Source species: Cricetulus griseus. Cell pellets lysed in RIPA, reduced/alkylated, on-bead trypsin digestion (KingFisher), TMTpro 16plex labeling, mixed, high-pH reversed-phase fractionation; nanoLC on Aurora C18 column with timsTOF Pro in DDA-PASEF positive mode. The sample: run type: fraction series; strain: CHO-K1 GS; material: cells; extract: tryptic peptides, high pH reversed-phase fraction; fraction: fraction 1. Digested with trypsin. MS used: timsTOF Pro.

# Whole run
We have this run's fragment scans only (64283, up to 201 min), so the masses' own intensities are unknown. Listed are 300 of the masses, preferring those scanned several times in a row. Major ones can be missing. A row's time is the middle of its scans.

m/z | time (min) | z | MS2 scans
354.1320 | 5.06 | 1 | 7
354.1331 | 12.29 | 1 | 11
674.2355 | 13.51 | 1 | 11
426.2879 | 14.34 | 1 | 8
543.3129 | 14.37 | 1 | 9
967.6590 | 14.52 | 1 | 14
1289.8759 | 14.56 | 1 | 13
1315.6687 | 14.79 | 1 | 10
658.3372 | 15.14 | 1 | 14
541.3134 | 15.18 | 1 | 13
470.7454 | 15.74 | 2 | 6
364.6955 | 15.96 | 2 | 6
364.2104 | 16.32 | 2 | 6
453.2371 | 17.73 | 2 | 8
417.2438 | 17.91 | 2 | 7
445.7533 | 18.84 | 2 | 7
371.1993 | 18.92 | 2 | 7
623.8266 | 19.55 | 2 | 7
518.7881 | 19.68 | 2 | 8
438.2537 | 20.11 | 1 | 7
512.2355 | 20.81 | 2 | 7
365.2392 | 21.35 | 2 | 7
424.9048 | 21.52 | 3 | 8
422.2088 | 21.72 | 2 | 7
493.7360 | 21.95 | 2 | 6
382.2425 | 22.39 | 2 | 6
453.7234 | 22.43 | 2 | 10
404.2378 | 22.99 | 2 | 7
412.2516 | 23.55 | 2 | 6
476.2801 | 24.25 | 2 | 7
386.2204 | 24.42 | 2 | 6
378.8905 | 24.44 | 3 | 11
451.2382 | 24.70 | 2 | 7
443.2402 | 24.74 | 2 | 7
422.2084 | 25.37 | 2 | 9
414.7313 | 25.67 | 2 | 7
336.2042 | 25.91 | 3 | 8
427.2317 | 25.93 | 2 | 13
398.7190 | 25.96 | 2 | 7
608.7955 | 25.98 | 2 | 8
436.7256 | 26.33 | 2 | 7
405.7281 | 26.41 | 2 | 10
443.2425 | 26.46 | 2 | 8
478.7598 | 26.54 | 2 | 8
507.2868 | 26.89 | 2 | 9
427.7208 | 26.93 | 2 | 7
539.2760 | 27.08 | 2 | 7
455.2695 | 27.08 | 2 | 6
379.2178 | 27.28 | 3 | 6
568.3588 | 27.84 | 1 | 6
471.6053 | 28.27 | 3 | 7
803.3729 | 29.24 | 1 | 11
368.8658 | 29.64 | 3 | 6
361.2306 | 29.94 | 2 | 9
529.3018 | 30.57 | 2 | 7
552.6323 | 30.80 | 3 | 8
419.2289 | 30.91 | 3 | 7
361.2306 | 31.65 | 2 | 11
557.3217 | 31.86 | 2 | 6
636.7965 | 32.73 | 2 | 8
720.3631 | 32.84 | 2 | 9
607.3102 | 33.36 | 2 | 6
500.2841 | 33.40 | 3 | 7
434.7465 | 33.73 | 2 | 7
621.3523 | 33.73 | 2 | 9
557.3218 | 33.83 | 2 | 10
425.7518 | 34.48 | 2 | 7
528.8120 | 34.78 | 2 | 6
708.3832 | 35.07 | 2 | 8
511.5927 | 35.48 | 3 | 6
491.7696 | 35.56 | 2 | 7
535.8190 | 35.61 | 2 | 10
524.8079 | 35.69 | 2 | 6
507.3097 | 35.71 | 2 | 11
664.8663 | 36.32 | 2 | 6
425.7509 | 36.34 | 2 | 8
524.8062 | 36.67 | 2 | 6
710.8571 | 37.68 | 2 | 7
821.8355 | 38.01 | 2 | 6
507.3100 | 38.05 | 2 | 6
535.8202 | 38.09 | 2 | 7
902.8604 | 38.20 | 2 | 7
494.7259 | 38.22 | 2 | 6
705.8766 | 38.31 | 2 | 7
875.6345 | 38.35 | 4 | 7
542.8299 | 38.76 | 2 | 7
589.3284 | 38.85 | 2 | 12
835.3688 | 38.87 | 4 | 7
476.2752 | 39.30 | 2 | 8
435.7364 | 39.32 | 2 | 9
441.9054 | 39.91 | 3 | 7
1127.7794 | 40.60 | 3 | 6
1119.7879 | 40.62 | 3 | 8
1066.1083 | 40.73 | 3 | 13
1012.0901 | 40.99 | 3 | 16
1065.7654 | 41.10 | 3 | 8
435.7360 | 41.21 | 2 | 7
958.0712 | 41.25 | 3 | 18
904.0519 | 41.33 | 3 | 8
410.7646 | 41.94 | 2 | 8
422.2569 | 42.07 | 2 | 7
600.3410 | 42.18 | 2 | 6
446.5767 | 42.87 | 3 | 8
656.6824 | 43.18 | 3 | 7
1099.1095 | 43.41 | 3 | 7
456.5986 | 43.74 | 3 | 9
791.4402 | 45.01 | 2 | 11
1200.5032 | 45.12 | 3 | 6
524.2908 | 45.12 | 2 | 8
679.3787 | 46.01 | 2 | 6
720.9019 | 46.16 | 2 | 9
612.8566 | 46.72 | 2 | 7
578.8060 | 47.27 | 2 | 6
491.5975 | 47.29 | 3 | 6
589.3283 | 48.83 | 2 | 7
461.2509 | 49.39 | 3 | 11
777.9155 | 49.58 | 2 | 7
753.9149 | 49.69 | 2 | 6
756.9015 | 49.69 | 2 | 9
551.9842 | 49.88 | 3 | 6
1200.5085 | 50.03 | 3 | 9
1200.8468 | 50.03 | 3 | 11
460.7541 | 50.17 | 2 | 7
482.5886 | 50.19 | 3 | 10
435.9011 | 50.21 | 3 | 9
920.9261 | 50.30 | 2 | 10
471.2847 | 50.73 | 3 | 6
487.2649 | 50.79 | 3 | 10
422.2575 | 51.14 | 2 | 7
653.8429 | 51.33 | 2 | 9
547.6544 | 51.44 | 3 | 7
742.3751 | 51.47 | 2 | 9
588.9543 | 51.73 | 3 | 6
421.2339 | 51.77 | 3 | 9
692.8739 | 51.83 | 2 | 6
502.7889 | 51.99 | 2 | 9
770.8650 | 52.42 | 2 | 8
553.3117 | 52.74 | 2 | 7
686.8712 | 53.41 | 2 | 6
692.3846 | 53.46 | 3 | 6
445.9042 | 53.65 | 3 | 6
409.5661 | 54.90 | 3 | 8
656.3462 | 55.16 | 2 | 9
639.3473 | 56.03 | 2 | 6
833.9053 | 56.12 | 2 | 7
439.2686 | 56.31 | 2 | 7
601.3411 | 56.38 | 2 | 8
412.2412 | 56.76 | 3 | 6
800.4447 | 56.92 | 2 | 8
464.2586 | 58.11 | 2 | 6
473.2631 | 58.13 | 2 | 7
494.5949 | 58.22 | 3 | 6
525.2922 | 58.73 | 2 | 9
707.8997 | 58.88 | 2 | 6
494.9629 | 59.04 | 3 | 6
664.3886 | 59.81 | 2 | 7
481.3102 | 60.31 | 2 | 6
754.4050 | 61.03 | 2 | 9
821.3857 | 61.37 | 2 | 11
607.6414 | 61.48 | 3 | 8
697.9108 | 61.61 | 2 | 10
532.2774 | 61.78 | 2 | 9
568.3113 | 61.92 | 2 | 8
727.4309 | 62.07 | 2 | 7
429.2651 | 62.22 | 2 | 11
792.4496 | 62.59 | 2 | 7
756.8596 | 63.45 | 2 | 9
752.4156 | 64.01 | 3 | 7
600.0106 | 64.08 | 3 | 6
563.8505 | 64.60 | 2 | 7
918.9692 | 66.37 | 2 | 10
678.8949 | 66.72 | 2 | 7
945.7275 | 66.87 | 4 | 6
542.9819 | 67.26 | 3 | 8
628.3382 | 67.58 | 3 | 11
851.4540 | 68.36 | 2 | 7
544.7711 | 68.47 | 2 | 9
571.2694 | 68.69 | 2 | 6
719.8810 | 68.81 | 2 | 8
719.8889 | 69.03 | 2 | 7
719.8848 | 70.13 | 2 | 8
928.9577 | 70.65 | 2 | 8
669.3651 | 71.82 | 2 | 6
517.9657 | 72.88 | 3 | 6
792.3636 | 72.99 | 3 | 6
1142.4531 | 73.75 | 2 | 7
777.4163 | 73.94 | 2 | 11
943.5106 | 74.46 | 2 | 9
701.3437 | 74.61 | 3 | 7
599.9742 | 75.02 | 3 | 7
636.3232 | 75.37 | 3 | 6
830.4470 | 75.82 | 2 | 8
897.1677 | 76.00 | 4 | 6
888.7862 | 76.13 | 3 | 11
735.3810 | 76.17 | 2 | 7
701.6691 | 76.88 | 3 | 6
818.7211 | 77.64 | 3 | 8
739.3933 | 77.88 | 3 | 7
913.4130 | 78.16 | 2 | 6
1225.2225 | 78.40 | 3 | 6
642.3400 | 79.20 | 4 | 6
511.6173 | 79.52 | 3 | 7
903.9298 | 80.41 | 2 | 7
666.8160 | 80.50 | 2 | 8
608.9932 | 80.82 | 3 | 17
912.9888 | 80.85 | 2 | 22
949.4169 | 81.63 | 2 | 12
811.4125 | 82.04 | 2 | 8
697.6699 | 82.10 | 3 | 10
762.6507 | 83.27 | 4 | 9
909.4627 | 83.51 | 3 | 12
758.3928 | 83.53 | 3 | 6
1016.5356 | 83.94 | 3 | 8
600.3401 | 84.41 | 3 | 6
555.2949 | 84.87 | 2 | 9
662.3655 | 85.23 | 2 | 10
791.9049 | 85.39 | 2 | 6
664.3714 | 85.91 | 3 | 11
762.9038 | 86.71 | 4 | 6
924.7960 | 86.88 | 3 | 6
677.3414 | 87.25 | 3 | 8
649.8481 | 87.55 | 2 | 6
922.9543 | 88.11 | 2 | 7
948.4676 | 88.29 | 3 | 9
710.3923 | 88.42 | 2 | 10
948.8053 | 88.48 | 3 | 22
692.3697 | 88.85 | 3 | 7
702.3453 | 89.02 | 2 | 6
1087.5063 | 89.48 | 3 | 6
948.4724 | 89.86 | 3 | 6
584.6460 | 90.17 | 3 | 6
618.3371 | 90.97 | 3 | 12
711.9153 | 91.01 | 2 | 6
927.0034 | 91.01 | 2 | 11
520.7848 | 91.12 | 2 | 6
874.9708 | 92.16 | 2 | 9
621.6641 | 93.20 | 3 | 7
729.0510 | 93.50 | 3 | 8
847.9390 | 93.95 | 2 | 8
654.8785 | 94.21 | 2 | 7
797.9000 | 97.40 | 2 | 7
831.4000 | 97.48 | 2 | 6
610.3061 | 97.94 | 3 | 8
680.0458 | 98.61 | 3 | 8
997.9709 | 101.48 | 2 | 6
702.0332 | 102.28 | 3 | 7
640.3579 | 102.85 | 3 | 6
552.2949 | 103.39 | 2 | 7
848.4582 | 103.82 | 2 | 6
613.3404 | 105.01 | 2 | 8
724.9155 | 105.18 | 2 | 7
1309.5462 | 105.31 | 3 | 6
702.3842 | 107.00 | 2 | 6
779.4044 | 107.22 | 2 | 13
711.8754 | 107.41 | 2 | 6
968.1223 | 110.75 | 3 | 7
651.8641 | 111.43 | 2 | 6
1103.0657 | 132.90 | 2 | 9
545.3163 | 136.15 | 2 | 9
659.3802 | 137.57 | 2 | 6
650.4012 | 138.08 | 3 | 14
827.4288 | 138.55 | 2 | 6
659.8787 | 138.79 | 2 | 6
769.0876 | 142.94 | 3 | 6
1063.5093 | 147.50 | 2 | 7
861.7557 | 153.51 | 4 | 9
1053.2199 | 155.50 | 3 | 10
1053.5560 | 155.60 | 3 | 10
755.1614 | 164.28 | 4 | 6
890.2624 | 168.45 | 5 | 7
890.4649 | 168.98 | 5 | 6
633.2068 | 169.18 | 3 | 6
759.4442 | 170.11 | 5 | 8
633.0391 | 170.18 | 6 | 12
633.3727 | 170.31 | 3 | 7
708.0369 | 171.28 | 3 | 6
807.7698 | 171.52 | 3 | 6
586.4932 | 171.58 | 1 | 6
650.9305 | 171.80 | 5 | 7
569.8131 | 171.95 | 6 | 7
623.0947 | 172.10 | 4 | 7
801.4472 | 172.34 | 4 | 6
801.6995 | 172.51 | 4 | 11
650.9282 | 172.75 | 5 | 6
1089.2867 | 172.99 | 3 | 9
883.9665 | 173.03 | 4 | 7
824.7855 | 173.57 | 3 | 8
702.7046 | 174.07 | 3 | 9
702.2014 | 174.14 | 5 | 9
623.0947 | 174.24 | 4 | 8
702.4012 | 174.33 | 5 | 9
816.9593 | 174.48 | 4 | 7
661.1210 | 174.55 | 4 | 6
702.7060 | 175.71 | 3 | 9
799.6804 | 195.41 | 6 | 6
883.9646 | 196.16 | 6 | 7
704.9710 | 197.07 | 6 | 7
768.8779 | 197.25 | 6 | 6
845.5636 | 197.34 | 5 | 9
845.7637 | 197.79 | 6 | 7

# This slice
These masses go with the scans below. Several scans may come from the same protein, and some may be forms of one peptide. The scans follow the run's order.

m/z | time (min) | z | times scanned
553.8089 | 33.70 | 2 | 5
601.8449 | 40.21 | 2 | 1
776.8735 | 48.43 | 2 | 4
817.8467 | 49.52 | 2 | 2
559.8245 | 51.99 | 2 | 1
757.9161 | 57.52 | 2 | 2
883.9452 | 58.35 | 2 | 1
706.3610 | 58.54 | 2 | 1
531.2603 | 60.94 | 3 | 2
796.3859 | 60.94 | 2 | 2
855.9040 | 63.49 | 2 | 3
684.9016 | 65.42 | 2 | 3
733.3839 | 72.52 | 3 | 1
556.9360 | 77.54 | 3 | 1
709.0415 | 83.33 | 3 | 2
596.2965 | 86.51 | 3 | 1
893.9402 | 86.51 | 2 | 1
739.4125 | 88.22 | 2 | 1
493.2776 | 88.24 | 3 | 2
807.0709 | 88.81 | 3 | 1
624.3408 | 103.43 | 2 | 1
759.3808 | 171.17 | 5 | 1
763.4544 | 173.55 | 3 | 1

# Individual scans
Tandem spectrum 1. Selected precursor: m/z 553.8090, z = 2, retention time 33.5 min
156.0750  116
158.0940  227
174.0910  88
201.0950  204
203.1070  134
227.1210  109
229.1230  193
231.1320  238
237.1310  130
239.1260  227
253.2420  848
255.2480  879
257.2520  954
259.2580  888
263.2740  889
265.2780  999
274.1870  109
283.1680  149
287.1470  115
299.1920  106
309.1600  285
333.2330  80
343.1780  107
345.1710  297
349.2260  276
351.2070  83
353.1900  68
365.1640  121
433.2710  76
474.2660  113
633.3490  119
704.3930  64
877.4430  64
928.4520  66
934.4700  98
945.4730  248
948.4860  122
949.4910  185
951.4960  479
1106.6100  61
Ions assigned: [(274.19, "y2 +VR"), (474.27, "y4 +AE"), (433.27, "b1 +[+304.2071]-Q"), (633.35, "b3 +AE"), (704.39, "b4 +A"), (158.09, "y1-17"), (229.12, "y4-17^2"), (1106.61, "precursor")]
Interpretation: [+304.2071]-QAEAEVR
Estimated confidence: 90%
Other candidates: none found
From: UBX domain-containing protein 4 (Ubxn4, G3GZQ8)

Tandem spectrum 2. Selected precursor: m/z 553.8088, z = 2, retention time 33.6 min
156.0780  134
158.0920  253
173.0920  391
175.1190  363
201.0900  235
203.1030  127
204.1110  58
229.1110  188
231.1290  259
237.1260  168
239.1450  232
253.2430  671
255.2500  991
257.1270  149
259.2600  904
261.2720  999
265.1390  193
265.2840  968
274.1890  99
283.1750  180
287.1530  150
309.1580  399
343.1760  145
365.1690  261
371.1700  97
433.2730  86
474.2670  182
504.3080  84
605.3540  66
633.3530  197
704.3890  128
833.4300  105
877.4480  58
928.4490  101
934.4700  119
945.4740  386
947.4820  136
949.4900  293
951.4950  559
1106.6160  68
The same precursor as scan 1 and at about the same time. The peaks in common include that scan's b1, b3, b4, y2 and y4.
Ions assigned: [(175.12, "y1 +R"), (274.19, "y2 +V"), (474.27, "y4 +AE"), (433.27, "b1 +[+304.2071]-Q"), (504.31, "b2 +A"), (633.35, "b3 +E"), (704.39, "b4 +A"), (833.43, "b5 +E"), (158.09, "y1-17"), (605.35, "a3"), (1106.62, "precursor")]
Interpretation: [+304.2071]-QAEAEVR
Estimated confidence: 90%
Other candidates: none found
From: UBX domain-containing protein 4 (Ubxn4, G3GZQ8)

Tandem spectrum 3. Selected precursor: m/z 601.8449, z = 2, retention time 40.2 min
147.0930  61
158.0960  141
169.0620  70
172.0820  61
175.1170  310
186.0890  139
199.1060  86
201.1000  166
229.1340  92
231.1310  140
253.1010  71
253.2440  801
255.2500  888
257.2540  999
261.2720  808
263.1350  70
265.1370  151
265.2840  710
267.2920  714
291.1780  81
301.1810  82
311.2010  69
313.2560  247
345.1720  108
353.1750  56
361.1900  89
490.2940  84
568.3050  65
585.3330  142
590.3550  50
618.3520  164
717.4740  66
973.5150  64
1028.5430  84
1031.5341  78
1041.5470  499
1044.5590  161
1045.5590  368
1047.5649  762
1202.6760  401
Ions assigned: [(175.12, "y1 +R"), (585.33, "y5"), (490.29, "b2 +[+304.2071]-GQ"), (618.35, "b3 +Q"), (568.31, "y5-17"), (590.36, "a3"), (1202.68, "precursor")]
Interpretation: [+304.2071]-GQQPEAIR
Estimated confidence: 90%
Other candidates: none found
From: EH domain-containing protein 2 isoform X2 (LOC100764187, A0A8C2QKU1)

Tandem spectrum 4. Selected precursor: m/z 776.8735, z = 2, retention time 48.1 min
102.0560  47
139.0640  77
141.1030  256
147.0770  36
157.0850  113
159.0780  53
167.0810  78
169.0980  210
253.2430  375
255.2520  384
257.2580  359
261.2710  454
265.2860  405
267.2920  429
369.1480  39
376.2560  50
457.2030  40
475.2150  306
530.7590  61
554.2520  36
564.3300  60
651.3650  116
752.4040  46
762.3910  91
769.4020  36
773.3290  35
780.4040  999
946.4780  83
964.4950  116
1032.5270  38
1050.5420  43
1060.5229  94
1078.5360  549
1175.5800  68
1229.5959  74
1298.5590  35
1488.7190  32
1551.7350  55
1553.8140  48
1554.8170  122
Ions assigned: [(475.22, "y5"), (773.33, "y8 +PSN"), (376.26, "b1 +[+304.2071]-A"), (564.33, "b3 +TS"), (651.37, "b4 +S"), (780.40, "b5 +E"), (964.50, "b7 +PS"), (1078.54, "b8 +N"), (1175.58, "b9 +P"), (457.20, "y5-18"), (762.39, "b5-18"), (946.48, "b7-18"), (1060.52, "b8-18"), (1229.60, "b10-17"), (1050.54, "a8"), (141.10, "internal-PA-28"), (159.08, "internal-AS"), (169.10, "internal-PA"), (102.06, "imm(E)")]
Interpretation: [+304.2071]-ATSSEPSNPASSN
Estimated confidence: 99%
Other candidates: none found
From: UBX domain-containing protein 4 (Ubxn4, G3GZQ8)

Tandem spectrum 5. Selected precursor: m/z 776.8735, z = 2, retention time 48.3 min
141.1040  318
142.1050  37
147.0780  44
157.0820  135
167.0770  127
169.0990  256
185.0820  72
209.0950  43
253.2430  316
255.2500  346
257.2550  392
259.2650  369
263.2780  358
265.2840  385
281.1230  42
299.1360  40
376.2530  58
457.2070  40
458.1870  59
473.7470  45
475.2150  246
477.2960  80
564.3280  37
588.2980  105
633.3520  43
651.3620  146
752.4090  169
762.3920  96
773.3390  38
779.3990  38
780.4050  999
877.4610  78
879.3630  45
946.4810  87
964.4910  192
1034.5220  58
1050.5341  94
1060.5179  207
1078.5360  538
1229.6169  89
The same precursor as scan 4 and at about the same time. Recurring here: scan 4's b1, b3, b4, b5, b7, b8, y5 and y8.
Ions assigned: [(475.22, "y5"), (773.34, "y8 +PSN"), (376.25, "b1 +[+304.2071]-A"), (477.30, "b2 +T"), (564.33, "b3 +S"), (651.36, "b4 +S"), (780.41, "b5 +E"), (877.46, "b6 +P"), (964.49, "b7 +S"), (1078.54, "b8 +N"), (457.21, "y5-18"), (458.19, "y5-17"), (633.35, "b4-18"), (762.39, "b5-18"), (946.48, "b7-18"), (1060.52, "b8-18"), (1229.62, "b10-17"), (752.41, "a5"), (1050.53, "a8"), (141.10, "internal-PA-28"), (169.10, "internal-PA"), (281.12, "internal-PSN-18"), (299.14, "internal-PSN")]
Interpretation: [+304.2071]-ATSSEPSNPASSN
Estimated confidence: 99%
Other candidates: none found
From: UBX domain-containing protein 4 (Ubxn4, G3GZQ8)

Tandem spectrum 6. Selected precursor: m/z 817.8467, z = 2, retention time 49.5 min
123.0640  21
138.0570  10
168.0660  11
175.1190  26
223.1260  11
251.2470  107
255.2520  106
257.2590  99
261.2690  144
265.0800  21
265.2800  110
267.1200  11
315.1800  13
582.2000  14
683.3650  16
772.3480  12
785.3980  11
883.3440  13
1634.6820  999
Ions assigned: [(175.12, "y1 +R"), (883.34, "y7"), (1634.68, "precursor")]
Interpretation: [+304.2071]-NSMDSVDSC[+57.0215]C[+57.0215]R
Estimated confidence: 60%
Other candidates: none found
From: A-kinase anchor protein 1, mitochondrial (Akap1, A0A8C2LIQ2), if the peptide is right

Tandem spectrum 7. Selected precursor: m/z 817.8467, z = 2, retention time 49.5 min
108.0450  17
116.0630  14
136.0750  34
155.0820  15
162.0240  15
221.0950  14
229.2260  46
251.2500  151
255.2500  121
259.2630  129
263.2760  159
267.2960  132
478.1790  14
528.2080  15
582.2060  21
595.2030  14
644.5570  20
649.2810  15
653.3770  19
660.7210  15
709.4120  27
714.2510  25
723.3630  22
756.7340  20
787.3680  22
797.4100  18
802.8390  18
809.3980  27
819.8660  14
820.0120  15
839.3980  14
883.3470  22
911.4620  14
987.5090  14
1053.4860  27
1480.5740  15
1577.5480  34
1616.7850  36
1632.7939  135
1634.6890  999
Ions assigned: [(582.21, "y4"), (883.35, "y7 +SVD"), (839.40, "b5"), (1053.49, "b7 +VD"), (1634.69, "precursor")]
Interpretation: [+304.2071]-NSMDSVDSC[+57.0215]C[+57.0215]R
Estimated confidence: 90%
Other candidates: none found
From: A-kinase anchor protein 1, mitochondrial (Akap1, A0A8C2LIQ2)

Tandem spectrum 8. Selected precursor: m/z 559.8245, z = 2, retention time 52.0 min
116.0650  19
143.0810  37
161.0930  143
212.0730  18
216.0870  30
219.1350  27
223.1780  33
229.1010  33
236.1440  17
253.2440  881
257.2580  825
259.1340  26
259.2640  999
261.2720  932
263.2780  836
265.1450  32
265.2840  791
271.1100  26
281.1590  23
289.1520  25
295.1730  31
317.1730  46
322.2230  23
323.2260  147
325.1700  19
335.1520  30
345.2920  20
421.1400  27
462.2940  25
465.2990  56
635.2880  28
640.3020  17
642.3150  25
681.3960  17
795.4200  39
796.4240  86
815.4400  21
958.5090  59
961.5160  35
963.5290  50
Ions assigned: none made
Interpretation: not identified

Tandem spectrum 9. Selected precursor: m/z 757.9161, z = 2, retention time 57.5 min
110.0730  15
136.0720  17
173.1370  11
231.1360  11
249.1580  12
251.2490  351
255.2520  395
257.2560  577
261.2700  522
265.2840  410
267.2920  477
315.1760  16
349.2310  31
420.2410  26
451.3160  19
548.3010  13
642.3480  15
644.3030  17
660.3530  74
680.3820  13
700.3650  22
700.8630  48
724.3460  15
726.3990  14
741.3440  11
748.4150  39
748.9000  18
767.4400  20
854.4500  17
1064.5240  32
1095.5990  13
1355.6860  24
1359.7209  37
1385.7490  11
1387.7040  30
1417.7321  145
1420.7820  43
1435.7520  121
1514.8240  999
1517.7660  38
Ions assigned: [(451.32, "y1 +K[+304.2071]"), (680.38, "y3 +ND"), (854.45, "y5 +SS"), (1095.60, "y7 +QL"), (420.24, "b1 +[+304.2071]-D"), (548.30, "b2 +Q"), (748.42, "b4 +LS"), (1064.52, "b7 +SND"), (748.90, "precursor-18^2"), (1514.82, "precursor")]
Interpretation: [+304.2071]-DQLSSNDK[+304.2071]
Estimated confidence: 90%
Other candidates: none found
From: A-kinase anchor protein 1, mitochondrial (Akap1, A0A8C2LIQ2)

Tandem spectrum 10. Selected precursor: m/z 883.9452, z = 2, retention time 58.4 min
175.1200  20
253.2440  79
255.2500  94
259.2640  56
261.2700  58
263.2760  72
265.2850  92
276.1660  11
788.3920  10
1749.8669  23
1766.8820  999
Ions assigned: [(175.12, "y1 +R"), (276.17, "y2 +T"), (788.39, "y7"), (1766.88, "precursor")]
Interpretation: [+304.2071]-SESSGNLPSNVDTR
Estimated confidence: 60%
Other candidates: none found
From: A-kinase anchor protein 1, mitochondrial (Akap1, A0A8C2LIQ2), if the peptide is right

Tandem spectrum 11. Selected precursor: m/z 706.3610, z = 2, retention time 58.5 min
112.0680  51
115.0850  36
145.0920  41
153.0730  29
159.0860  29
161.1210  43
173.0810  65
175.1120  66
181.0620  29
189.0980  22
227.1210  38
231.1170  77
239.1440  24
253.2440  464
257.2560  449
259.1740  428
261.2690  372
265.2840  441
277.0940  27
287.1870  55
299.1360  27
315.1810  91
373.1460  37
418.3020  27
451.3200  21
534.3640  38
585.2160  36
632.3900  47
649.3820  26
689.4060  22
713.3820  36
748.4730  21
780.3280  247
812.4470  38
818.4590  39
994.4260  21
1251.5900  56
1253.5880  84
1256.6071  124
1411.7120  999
Ions assigned: [(780.33, "y7"), (994.43, "y9 +VD"), (418.30, "b1 +[+304.2071]-L"), (632.39, "b3 +VD"), (689.41, "b4 +G"), (818.46, "b5 +E"), (1411.71, "precursor")]
Interpretation: [+304.2071]-LVDGEC[+57.0215]STAR
Estimated confidence: 90%
Other candidates: none found
From: Tyrosine-protein phosphatase non-receptor type (Ptpn21, G3HBF6)

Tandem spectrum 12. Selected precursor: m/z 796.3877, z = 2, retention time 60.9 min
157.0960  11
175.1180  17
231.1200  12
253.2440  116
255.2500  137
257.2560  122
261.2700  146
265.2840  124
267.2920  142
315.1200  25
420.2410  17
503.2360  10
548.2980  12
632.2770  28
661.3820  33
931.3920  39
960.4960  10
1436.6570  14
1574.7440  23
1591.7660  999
Ions assigned: [(175.12, "y1 +R"), (503.24, "y4 +AC[+57.0215]P"), (632.28, "y5 +E"), (931.39, "y8 +PSD"), (420.24, "b1 +[+304.2071]-D"), (548.30, "b2 +Q"), (661.38, "b3 +L"), (960.50, "b6 +PSD"), (1591.77, "precursor")]
Interpretation: [+304.2071]-DQLPSDEAC[+57.0215]PR
Estimated confidence: 90%
Other candidates: none found
From: A-kinase anchor protein 1, mitochondrial (Akap1, A0A8C2LIQ2)

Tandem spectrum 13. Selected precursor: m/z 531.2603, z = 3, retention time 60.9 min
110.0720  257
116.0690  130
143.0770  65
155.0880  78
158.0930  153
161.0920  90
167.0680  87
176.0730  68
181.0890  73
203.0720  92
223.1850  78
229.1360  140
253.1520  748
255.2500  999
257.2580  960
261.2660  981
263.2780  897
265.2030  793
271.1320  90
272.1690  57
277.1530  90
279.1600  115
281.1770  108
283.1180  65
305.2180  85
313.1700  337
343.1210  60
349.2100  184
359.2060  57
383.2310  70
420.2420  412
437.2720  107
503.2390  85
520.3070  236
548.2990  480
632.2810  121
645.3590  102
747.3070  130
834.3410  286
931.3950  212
The same neutral mass as scan 12, in a different charge state and at about the same time. The peaks in common include that scan's b1, b2, y4, y5 and y8.
Ions assigned: [(272.17, "y2 +PR"), (503.24, "y4 +AC[+57.0215]"), (632.28, "y5 +E"), (747.31, "y6 +D"), (834.34, "y7 +S"), (931.40, "y8 +P"), (420.24, "b1 +[+304.2071]-D"), (548.30, "b2 +Q"), (158.09, "y1-17"), (520.31, "a2")]
Interpretation: [+304.2071]-DQLPSDEAC[+57.0215]PR
Estimated confidence: 99%
Other candidates: none found
From: A-kinase anchor protein 1, mitochondrial (Akap1, A0A8C2LIQ2)

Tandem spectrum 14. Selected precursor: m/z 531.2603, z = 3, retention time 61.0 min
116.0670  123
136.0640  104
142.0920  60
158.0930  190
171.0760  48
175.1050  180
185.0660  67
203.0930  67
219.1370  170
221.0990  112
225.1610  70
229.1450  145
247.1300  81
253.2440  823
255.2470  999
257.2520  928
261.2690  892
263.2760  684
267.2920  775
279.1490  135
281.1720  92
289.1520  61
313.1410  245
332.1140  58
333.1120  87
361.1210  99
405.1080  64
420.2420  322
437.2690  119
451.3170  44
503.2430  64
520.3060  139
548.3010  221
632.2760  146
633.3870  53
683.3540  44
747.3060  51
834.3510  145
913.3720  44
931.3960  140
The same precursor as scan 13 and at about the same time. Shared peaks include that scan's b1, b2, y4, y5, y6, y7 and y8.
Ions assigned: [(503.24, "y4"), (632.28, "y5 +E"), (747.31, "y6 +D"), (834.35, "y7 +S"), (931.40, "y8 +P"), (420.24, "b1 +[+304.2071]-D"), (548.30, "b2 +Q"), (158.09, "y1-17"), (913.37, "y8-18"), (520.31, "a2"), (633.39, "a3")]
Interpretation: [+304.2071]-DQLPSDEAC[+57.0215]PR
Estimated confidence: 99%
Other candidates: none found
From: A-kinase anchor protein 1, mitochondrial (Akap1, A0A8C2LIQ2)

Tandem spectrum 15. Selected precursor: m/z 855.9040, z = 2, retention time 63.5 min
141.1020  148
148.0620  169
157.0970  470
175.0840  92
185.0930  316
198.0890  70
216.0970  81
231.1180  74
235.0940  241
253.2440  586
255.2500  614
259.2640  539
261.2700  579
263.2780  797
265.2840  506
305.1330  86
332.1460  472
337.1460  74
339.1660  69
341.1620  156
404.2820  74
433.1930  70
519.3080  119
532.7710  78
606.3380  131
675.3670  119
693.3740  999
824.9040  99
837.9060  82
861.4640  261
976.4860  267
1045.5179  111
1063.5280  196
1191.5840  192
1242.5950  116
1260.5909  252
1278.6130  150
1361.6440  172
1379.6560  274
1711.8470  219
Ions assigned: [(148.06, "y1 +E"), (235.09, "y2 +S"), (332.15, "y3 +P"), (433.19, "y4 +T"), (404.28, "b1 +[+304.2071]-V"), (519.31, "b2 +D"), (606.34, "b3 +S"), (693.37, "b4 +S"), (861.46, "b6 +PA"), (976.49, "b7 +D"), (1063.53, "b8 +S"), (1191.58, "b9 +Q"), (1278.61, "b10 +S"), (1379.66, "b11 +T"), (675.37, "b4-18"), (1045.52, "b8-18"), (1260.59, "b10-18"), (1361.64, "b11-18"), (157.10, "internal-SP-28"), (185.09, "internal-SP"), (198.09, "internal-SQ-18"), (216.10, "internal-SQ")]
Interpretation: [+304.2071]-VDSSPADSQSTPSE
Estimated confidence: 99%
Other candidates: none found
From: TIP41-like protein (Tiprl, A0A3L7HK70)

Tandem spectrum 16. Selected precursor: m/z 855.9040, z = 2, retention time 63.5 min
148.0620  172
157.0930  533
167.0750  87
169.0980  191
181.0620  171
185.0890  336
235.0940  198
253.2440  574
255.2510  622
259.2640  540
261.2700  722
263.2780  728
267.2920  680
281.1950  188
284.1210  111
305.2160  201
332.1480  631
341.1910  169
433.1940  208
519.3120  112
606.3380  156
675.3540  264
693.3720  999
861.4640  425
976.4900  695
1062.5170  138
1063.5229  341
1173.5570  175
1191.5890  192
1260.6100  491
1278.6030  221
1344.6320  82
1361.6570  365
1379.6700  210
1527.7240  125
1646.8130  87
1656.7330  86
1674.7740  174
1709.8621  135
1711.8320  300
The same precursor as scan 15 and at about the same time. Recurring here: that scan's b8, b9, b10, b11, y1, y2, y3 and y4.
Ions assigned: [(148.06, "y1 +E"), (235.09, "y2 +S"), (332.15, "y3 +P"), (433.19, "y4 +T"), (519.31, "b2 +[+304.2071]-VD"), (606.34, "b3 +S"), (693.37, "b4 +S"), (861.46, "b6 +PA"), (976.49, "b7 +D"), (1063.52, "b8 +S"), (1191.59, "b9 +Q"), (1278.60, "b10 +S"), (1379.67, "b11 +T"), (675.35, "b4-18"), (1173.56, "b9-18"), (1260.61, "b10-18"), (1361.66, "b11-18"), (169.10, "internal-PA"), (305.22, "intact tag")]
Interpretation: [+304.2071]-VDSSPADSQSTPSE
Estimated confidence: 99%
Other candidates: none found
From: TIP41-like protein (Tiprl, A0A3L7HK70)

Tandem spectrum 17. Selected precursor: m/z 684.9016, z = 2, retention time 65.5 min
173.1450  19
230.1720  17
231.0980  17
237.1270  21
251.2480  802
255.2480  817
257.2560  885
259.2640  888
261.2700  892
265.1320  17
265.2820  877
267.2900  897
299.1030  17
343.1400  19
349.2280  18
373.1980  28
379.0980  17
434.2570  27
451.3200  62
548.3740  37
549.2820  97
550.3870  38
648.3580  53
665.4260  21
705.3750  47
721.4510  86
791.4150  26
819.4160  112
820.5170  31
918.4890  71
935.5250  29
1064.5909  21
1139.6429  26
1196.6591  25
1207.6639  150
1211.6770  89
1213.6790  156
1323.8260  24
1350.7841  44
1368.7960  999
Ions assigned: [(451.32, "y1 +K[+304.2071]"), (550.39, "y2 +V"), (721.45, "y4 +GN"), (820.52, "y5 +V"), (434.26, "b1 +[+304.2071]-E"), (549.28, "b2 +D"), (648.36, "b3 +V"), (705.38, "b4 +G"), (819.42, "b5 +N"), (918.49, "b6 +V"), (1368.80, "precursor")]
Interpretation: [+304.2071]-EDVGNVK[+304.2071]
Estimated confidence: 90%
Other candidates: none found
From: Tubulin tyrosine ligase-like family, member 12 (Ttll12, G3HXU0)

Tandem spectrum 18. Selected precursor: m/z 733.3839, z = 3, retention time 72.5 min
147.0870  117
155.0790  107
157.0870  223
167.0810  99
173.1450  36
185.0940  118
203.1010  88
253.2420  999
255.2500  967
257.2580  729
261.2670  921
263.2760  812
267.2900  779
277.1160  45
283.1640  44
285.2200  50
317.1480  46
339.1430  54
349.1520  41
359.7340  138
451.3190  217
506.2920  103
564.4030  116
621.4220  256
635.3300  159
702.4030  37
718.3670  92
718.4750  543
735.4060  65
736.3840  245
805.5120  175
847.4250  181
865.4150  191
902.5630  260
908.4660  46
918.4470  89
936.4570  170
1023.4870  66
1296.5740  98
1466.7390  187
Ions assigned: [(451.32, "y1 +K[+304.2071]"), (564.40, "y2 +I"), (621.42, "y3 +G"), (718.48, "y4 +P"), (805.51, "y5 +S"), (902.56, "y6 +P"), (506.29, "b3 +[+304.2071]-GGS"), (635.33, "b4 +E"), (736.38, "b5 +T"), (865.42, "b6 +E"), (936.46, "b7 +A"), (1023.49, "b8 +S"), (1296.57, "b11 +SAD"), (718.37, "b5-18"), (918.45, "b7-18"), (908.47, "a7")]
Interpretation: [+304.2071]-GGSETEASSADPSPGIK[+304.2071]
Estimated confidence: 99%
Other candidates: none found
From: Ribosomal RNA processing 1 (Rrp1, A0A3L7IEK8)

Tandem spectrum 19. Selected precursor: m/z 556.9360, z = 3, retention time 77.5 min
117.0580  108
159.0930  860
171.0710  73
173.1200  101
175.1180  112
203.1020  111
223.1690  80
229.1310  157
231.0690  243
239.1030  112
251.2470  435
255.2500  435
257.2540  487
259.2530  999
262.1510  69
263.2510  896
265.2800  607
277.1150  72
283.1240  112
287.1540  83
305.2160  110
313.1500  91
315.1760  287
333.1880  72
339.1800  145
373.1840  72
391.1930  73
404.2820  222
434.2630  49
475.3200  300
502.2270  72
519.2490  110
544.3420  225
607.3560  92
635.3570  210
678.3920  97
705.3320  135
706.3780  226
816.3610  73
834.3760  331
Ions assigned: [(175.12, "y1 +R"), (262.15, "y2 +S"), (391.19, "y3 +E"), (519.25, "y4 +Q"), (705.33, "y5 +W"), (834.38, "y6 +E"), (404.28, "b1 +[+304.2071]-V"), (475.32, "b2 +A"), (635.36, "b3 +C[+57.0215]"), (706.38, "b4 +A"), (373.18, "y3-18"), (502.23, "y4-17"), (816.36, "y6-18"), (607.36, "a3"), (678.39, "a4"), (159.09, "imm(W)"), (305.22, "intact tag")]
Interpretation: [+304.2071]-VAC[+57.0215]AEEWQESR
Estimated confidence: 99%
Other candidates: none found
From: TIP41-like protein (Tiprl, A0A3L7HK70)

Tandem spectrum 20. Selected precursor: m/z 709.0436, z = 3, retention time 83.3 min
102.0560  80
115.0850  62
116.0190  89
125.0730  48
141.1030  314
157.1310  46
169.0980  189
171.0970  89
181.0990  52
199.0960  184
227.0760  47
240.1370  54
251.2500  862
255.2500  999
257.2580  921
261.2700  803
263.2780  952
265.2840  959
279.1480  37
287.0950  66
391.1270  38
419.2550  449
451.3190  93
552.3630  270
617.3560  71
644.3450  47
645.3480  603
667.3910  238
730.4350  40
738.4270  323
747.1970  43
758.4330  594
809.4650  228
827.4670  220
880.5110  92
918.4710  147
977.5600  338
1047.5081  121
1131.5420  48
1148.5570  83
Ions assigned: [(451.32, "y1 +K[+304.2071]"), (552.36, "y2 +T"), (667.39, "y3 +D"), (738.43, "y4 +A"), (809.47, "y5 +A"), (880.51, "y6 +A"), (977.56, "y7 +P"), (419.26, "b1 +[+304.2071]-N"), (645.35, "b3 +PE"), (758.43, "b4 +L"), (918.47, "b5 +C[+57.0215]"), (1047.51, "b6 +E"), (1148.56, "b7 +T"), (1131.54, "b7-17"), (617.36, "a3"), (730.44, "a4"), (391.13, "internal-C[+57.0215]ET"), (102.06, "imm(E)")]
Interpretation: [+304.2071]-NPELC[+57.0215]ETPAAADTK[+304.2071]
Estimated confidence: 99%
Other candidates: none found
From: UBX domain-containing protein 4 (Ubxn4, G3GZQ8)

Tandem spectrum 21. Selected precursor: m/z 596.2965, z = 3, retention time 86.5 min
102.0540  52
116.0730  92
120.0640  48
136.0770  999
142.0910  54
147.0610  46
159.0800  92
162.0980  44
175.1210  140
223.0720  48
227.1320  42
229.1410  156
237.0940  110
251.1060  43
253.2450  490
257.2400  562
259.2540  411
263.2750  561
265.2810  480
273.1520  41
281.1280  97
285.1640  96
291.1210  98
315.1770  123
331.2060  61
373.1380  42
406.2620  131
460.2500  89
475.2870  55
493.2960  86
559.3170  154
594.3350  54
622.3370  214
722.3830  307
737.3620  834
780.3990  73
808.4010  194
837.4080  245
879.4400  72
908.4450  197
Ions assigned: [(175.12, "y1 +R"), (331.21, "y3 +GV"), (460.25, "y4 +E"), (559.32, "y5 +V"), (722.38, "y6 +Y"), (837.41, "y7 +D"), (908.45, "y8 +A"), (406.26, "b1 +[+304.2071]-T"), (493.30, "b2 +S"), (622.34, "b3 +E"), (737.36, "b4 +D"), (808.40, "b5 +A"), (879.44, "b6 +A"), (475.29, "b2-18"), (594.34, "a3"), (102.05, "imm(E)"), (136.08, "imm(Y)")]
Interpretation: [+304.2071]-TSEDAAADYVEGVR
Estimated confidence: 99%
Other candidates: none found
From: Dihydroorotate dehydrogenase (quinone), mitochondrial (Dhodh, G3HAH3)

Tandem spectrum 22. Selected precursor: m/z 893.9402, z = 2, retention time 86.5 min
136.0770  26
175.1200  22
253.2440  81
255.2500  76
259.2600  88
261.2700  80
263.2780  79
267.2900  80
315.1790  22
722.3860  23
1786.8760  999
Ions assigned: [(175.12, "y1 +R"), (722.39, "y6"), (1786.88, "precursor"), (136.08, "imm(Y)")]
Interpretation: [+304.2071]-TSEDAAADYVEGVR
Estimated confidence: 60%
Other candidates: none found
From: Dihydroorotate dehydrogenase (quinone), mitochondrial (Dhodh, G3HAH3), if the peptide is right

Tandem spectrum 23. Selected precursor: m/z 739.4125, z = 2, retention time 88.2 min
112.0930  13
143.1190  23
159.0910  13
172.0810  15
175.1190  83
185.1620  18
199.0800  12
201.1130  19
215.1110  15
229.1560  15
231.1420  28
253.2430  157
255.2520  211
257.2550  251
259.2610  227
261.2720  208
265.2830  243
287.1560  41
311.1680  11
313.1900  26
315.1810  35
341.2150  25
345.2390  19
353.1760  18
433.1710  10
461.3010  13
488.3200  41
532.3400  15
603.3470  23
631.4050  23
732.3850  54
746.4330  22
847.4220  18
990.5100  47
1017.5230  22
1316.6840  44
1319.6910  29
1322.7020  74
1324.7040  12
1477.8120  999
Ions assigned: [(175.12, "y1 +R"), (488.32, "y4 +IVT"), (603.35, "y5 +D"), (732.39, "y6 +E"), (847.42, "y7 +D"), (1017.52, "y9 +AV"), (461.30, "b2 +[+304.2071]-GV"), (532.34, "b3 +A"), (631.41, "b4 +V"), (746.43, "b5 +D"), (990.51, "b7 +ED"), (1477.81, "precursor")]
Interpretation: [+304.2071]-GVAVDEDIVTR
Estimated confidence: 90%
Other candidates: none found
From: Torsin (Tor1b, A0A8C2N1C1)

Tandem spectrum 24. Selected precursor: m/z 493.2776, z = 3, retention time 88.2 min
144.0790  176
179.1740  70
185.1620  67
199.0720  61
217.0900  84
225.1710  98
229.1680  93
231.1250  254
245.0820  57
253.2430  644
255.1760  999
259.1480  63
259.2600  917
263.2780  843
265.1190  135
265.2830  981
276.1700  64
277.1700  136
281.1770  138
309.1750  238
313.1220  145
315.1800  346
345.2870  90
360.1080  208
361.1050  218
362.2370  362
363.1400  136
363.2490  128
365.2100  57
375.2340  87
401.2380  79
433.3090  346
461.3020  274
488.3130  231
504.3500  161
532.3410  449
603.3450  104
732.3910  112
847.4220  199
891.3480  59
The same neutral mass as scan 23, in a different charge state and at about the same time. The peaks in common include that scan's b2, b3, y4, y5, y6 and y7.
Ions assigned: [(276.17, "y2 +TR"), (375.23, "y3 +V"), (488.31, "y4 +I"), (603.35, "y5 +D"), (732.39, "y6 +E"), (847.42, "y7 +D"), (362.24, "b1 +[+304.2071]-G"), (461.30, "b2 +V"), (532.34, "b3 +A"), (433.31, "a2"), (504.35, "a3")]
Interpretation: [+304.2071]-GVAVDEDIVTR
Estimated confidence: 99%
Other candidates: none found
From: Torsin (Tor1b, A0A8C2N1C1)

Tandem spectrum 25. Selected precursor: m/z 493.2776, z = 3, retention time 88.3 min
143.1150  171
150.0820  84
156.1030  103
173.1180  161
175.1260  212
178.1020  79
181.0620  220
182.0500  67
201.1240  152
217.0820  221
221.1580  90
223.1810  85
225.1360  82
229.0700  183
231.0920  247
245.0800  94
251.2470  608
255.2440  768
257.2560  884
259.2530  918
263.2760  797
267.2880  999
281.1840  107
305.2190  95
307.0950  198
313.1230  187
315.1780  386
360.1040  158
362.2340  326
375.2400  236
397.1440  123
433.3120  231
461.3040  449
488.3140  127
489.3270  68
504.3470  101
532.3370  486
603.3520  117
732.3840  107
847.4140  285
Same precursor as scan 24 and at about the same time. The peaks in common include scan 24's b1, b2, b3, y3, y4, y5, y6 and y7.
Ions assigned: [(375.24, "y3 +VTR"), (488.31, "y4 +I"), (603.35, "y5 +D"), (732.38, "y6 +E"), (847.41, "y7 +D"), (362.23, "b1 +[+304.2071]-G"), (461.30, "b2 +V"), (532.34, "b3 +A"), (433.31, "a2"), (504.35, "a3"), (360.10, "internal-DED")]
Interpretation: [+304.2071]-GVAVDEDIVTR
Estimated confidence: 99%
Other candidates: none found
From: Torsin (Tor1b, A0A8C2N1C1)

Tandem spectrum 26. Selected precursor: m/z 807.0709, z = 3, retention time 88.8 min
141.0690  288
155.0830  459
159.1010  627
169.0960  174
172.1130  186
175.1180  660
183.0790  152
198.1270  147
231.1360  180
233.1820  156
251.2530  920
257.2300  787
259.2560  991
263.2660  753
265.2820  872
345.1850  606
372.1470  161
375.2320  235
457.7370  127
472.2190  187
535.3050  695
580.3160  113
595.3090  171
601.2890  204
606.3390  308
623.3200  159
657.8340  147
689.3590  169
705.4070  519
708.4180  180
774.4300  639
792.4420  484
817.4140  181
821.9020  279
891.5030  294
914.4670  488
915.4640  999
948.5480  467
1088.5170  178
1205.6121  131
Ions assigned: [(175.12, "y1 +R"), (375.23, "y3 +SL"), (689.36, "y7"), (345.19, "y7^2"), (817.41, "y9 +GA"), (914.47, "y10 +P"), (457.74, "y10^2"), (535.31, "b2 +[+304.2071]-TE"), (606.34, "b3 +A"), (705.41, "b4 +V"), (792.44, "b5 +S"), (891.50, "b6 +V"), (948.55, "b7 +G"), (1205.61, "b10 +EAG"), (601.29, "y6-17"), (774.43, "b5-18"), (155.08, "internal-PG")]
Interpretation: [+304.2071]-TEAVSVGEAGGAGDPGAAAGDSLR
Estimated confidence: 99%
Other candidates: none found
From: Nonsense-mediated mRNA decay factor SMG8 (A0A8C2LJ21)

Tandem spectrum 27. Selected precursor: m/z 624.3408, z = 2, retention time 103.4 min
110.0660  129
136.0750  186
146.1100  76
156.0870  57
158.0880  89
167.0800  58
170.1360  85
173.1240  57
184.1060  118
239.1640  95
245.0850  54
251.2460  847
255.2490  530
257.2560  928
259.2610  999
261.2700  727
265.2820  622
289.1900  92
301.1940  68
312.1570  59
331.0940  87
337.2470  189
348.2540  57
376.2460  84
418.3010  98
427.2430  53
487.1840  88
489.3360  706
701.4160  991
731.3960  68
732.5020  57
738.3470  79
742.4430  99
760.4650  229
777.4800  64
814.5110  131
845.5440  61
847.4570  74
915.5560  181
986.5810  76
Ions assigned: [(418.30, "b1 +[+304.2071]-I"), (489.34, "b2 +A"), (701.42, "b4 +PD"), (814.51, "b5 +L"), (915.56, "b6 +T"), (986.58, "b7 +A")]
Interpretation: [+304.2071]-IAPDLTAQD
Estimated confidence: 98%
Other candidates: none found
From: Dihydroorotate dehydrogenase (quinone), mitochondrial (Dhodh, G3HAH3)

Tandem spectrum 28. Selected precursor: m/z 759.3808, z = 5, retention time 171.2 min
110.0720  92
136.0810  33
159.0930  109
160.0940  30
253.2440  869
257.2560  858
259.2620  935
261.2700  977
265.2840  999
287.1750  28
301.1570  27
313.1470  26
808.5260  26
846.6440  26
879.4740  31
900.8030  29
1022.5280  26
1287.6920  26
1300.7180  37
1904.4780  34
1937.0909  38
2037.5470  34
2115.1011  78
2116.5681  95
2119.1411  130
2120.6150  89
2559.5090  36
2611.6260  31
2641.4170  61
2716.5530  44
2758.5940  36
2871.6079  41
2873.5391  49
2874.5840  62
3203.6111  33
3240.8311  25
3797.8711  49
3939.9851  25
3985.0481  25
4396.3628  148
Ions assigned: none made
Interpretation: no peptide assigned

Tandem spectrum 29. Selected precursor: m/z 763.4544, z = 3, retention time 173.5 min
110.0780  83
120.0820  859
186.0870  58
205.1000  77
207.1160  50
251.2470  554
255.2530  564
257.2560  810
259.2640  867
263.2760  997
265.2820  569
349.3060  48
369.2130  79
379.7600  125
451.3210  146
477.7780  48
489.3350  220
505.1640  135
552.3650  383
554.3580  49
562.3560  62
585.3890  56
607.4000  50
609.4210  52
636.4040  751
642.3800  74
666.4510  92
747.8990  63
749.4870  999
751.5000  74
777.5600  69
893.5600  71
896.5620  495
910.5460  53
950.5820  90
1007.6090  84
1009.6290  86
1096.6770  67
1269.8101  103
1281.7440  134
Ions assigned: [(451.32, "y1 +K[+304.2071]"), (552.37, "y2 +T"), (893.56, "y5 +DLI"), (950.58, "y6 +G"), (1007.61, "y7 +G"), (489.34, "b2 +[+304.2071]-AI"), (636.40, "b3 +F"), (749.49, "b4 +I"), (896.56, "b5 +F"), (1009.63, "b6 +L"), (1096.68, "b7 +S"), (1281.74, "b9 +NA"), (186.09, "internal-NA"), (120.08, "imm(F)")]
Interpretation: [+304.2071]-AIFIFLSNAGGDLITK[+304.2071]
Estimated confidence: 99%
Other candidates: none found
From: Torsin (Tor1b, A0A8C2N1C1)

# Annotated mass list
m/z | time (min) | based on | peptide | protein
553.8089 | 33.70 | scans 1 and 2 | [+304.2071]-QAEAEVR | Ubxn4
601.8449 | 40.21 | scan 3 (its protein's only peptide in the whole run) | [+304.2071]-GQQPEAIR | EH domain-containing protein 2 isoform X2 (A0A8C2QKU1) (rests on one peptide)
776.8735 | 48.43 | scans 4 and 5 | [+304.2071]-ATSSEPSNPASSN | Ubxn4
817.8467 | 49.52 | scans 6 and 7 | [+304.2071]-NSMDSVDSC[+57.0215]C[+57.0215]R | Akap1
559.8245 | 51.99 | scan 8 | unassigned | -
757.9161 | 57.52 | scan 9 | [+304.2071]-DQLSSNDK[+304.2071] | Akap1
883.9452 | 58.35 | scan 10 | [+304.2071]-SESSGNLPSNVDTR (uncertain) | Akap1, if the peptide is right
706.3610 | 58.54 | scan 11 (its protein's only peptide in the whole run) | [+304.2071]-LVDGEC[+57.0215]STAR | Ptpn21 (rests on one peptide)
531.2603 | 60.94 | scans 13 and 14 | [+304.2071]-DQLPSDEAC[+57.0215]PR | Akap1
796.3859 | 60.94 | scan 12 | [+304.2071]-DQLPSDEAC[+57.0215]PR | Akap1
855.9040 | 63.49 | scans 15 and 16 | [+304.2071]-VDSSPADSQSTPSE | Tiprl
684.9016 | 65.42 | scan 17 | [+304.2071]-EDVGNVK[+304.2071] | Ttll12
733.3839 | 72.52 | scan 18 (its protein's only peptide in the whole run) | [+304.2071]-GGSETEASSADPSPGIK[+304.2071] | Rrp1 (rests on one peptide)
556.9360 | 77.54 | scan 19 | [+304.2071]-VAC[+57.0215]AEEWQESR | Tiprl
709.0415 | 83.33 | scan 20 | [+304.2071]-NPELC[+57.0215]ETPAAADTK[+304.2071] | Ubxn4
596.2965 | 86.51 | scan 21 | [+304.2071]-TSEDAAADYVEGVR | Dhodh
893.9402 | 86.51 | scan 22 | [+304.2071]-TSEDAAADYVEGVR (uncertain) | Dhodh, if the peptide is right
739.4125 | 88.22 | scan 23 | [+304.2071]-GVAVDEDIVTR | Tor1b
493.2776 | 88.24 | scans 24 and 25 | [+304.2071]-GVAVDEDIVTR | Tor1b
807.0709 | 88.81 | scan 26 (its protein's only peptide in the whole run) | [+304.2071]-TEAVSVGEAGGAGDPGAAAGDSLR | Nonsense-mediated mRNA decay factor SMG8 (A0A8C2LJ21) (rests on one peptide)
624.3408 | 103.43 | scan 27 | [+304.2071]-IAPDLTAQD | Dhodh
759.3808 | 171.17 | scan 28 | unassigned | -
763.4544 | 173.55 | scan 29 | [+304.2071]-AIFIFLSNAGGDLITK[+304.2071] | Tor1b

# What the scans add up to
- Scans 1, 2, 4, 5 and 20: 3 peptides of UBX domain-containing protein 4 (Ubxn4, G3GZQ8). These scans cover residues 150-163, 300-306 and 444-456 of its 506 residues.
- Scans 7, 9, 12, 13 and 14: 3 peptides of A-kinase anchor protein 1, mitochondrial (Akap1, A0A8C2LIQ2). These scans cover residues 62-69, 82-92 and 551-561 of its 878 residues. Scans 6 and 10 may belong here too.
- Scans 15, 16 and 19: 2 peptides of TIP41-like protein (Tiprl, A0A3L7HK70). These scans cover residues 85-95 and 258-271 of its 271 residues.
- Scans 21 and 27: 2 peptides of Dihydroorotate dehydrogenase (quinone), mitochondrial (Dhodh, G3HAH3). These scans cover residues 186-199 and 255-263 of its 395 residues. Scan 22 may belong here too.
- Scans 23, 24, 25 and 29: 2 peptides of Torsin (Tor1b, A0A8C2N1C1). These scans cover residues 205-220 and 293-303 of its 333 residues.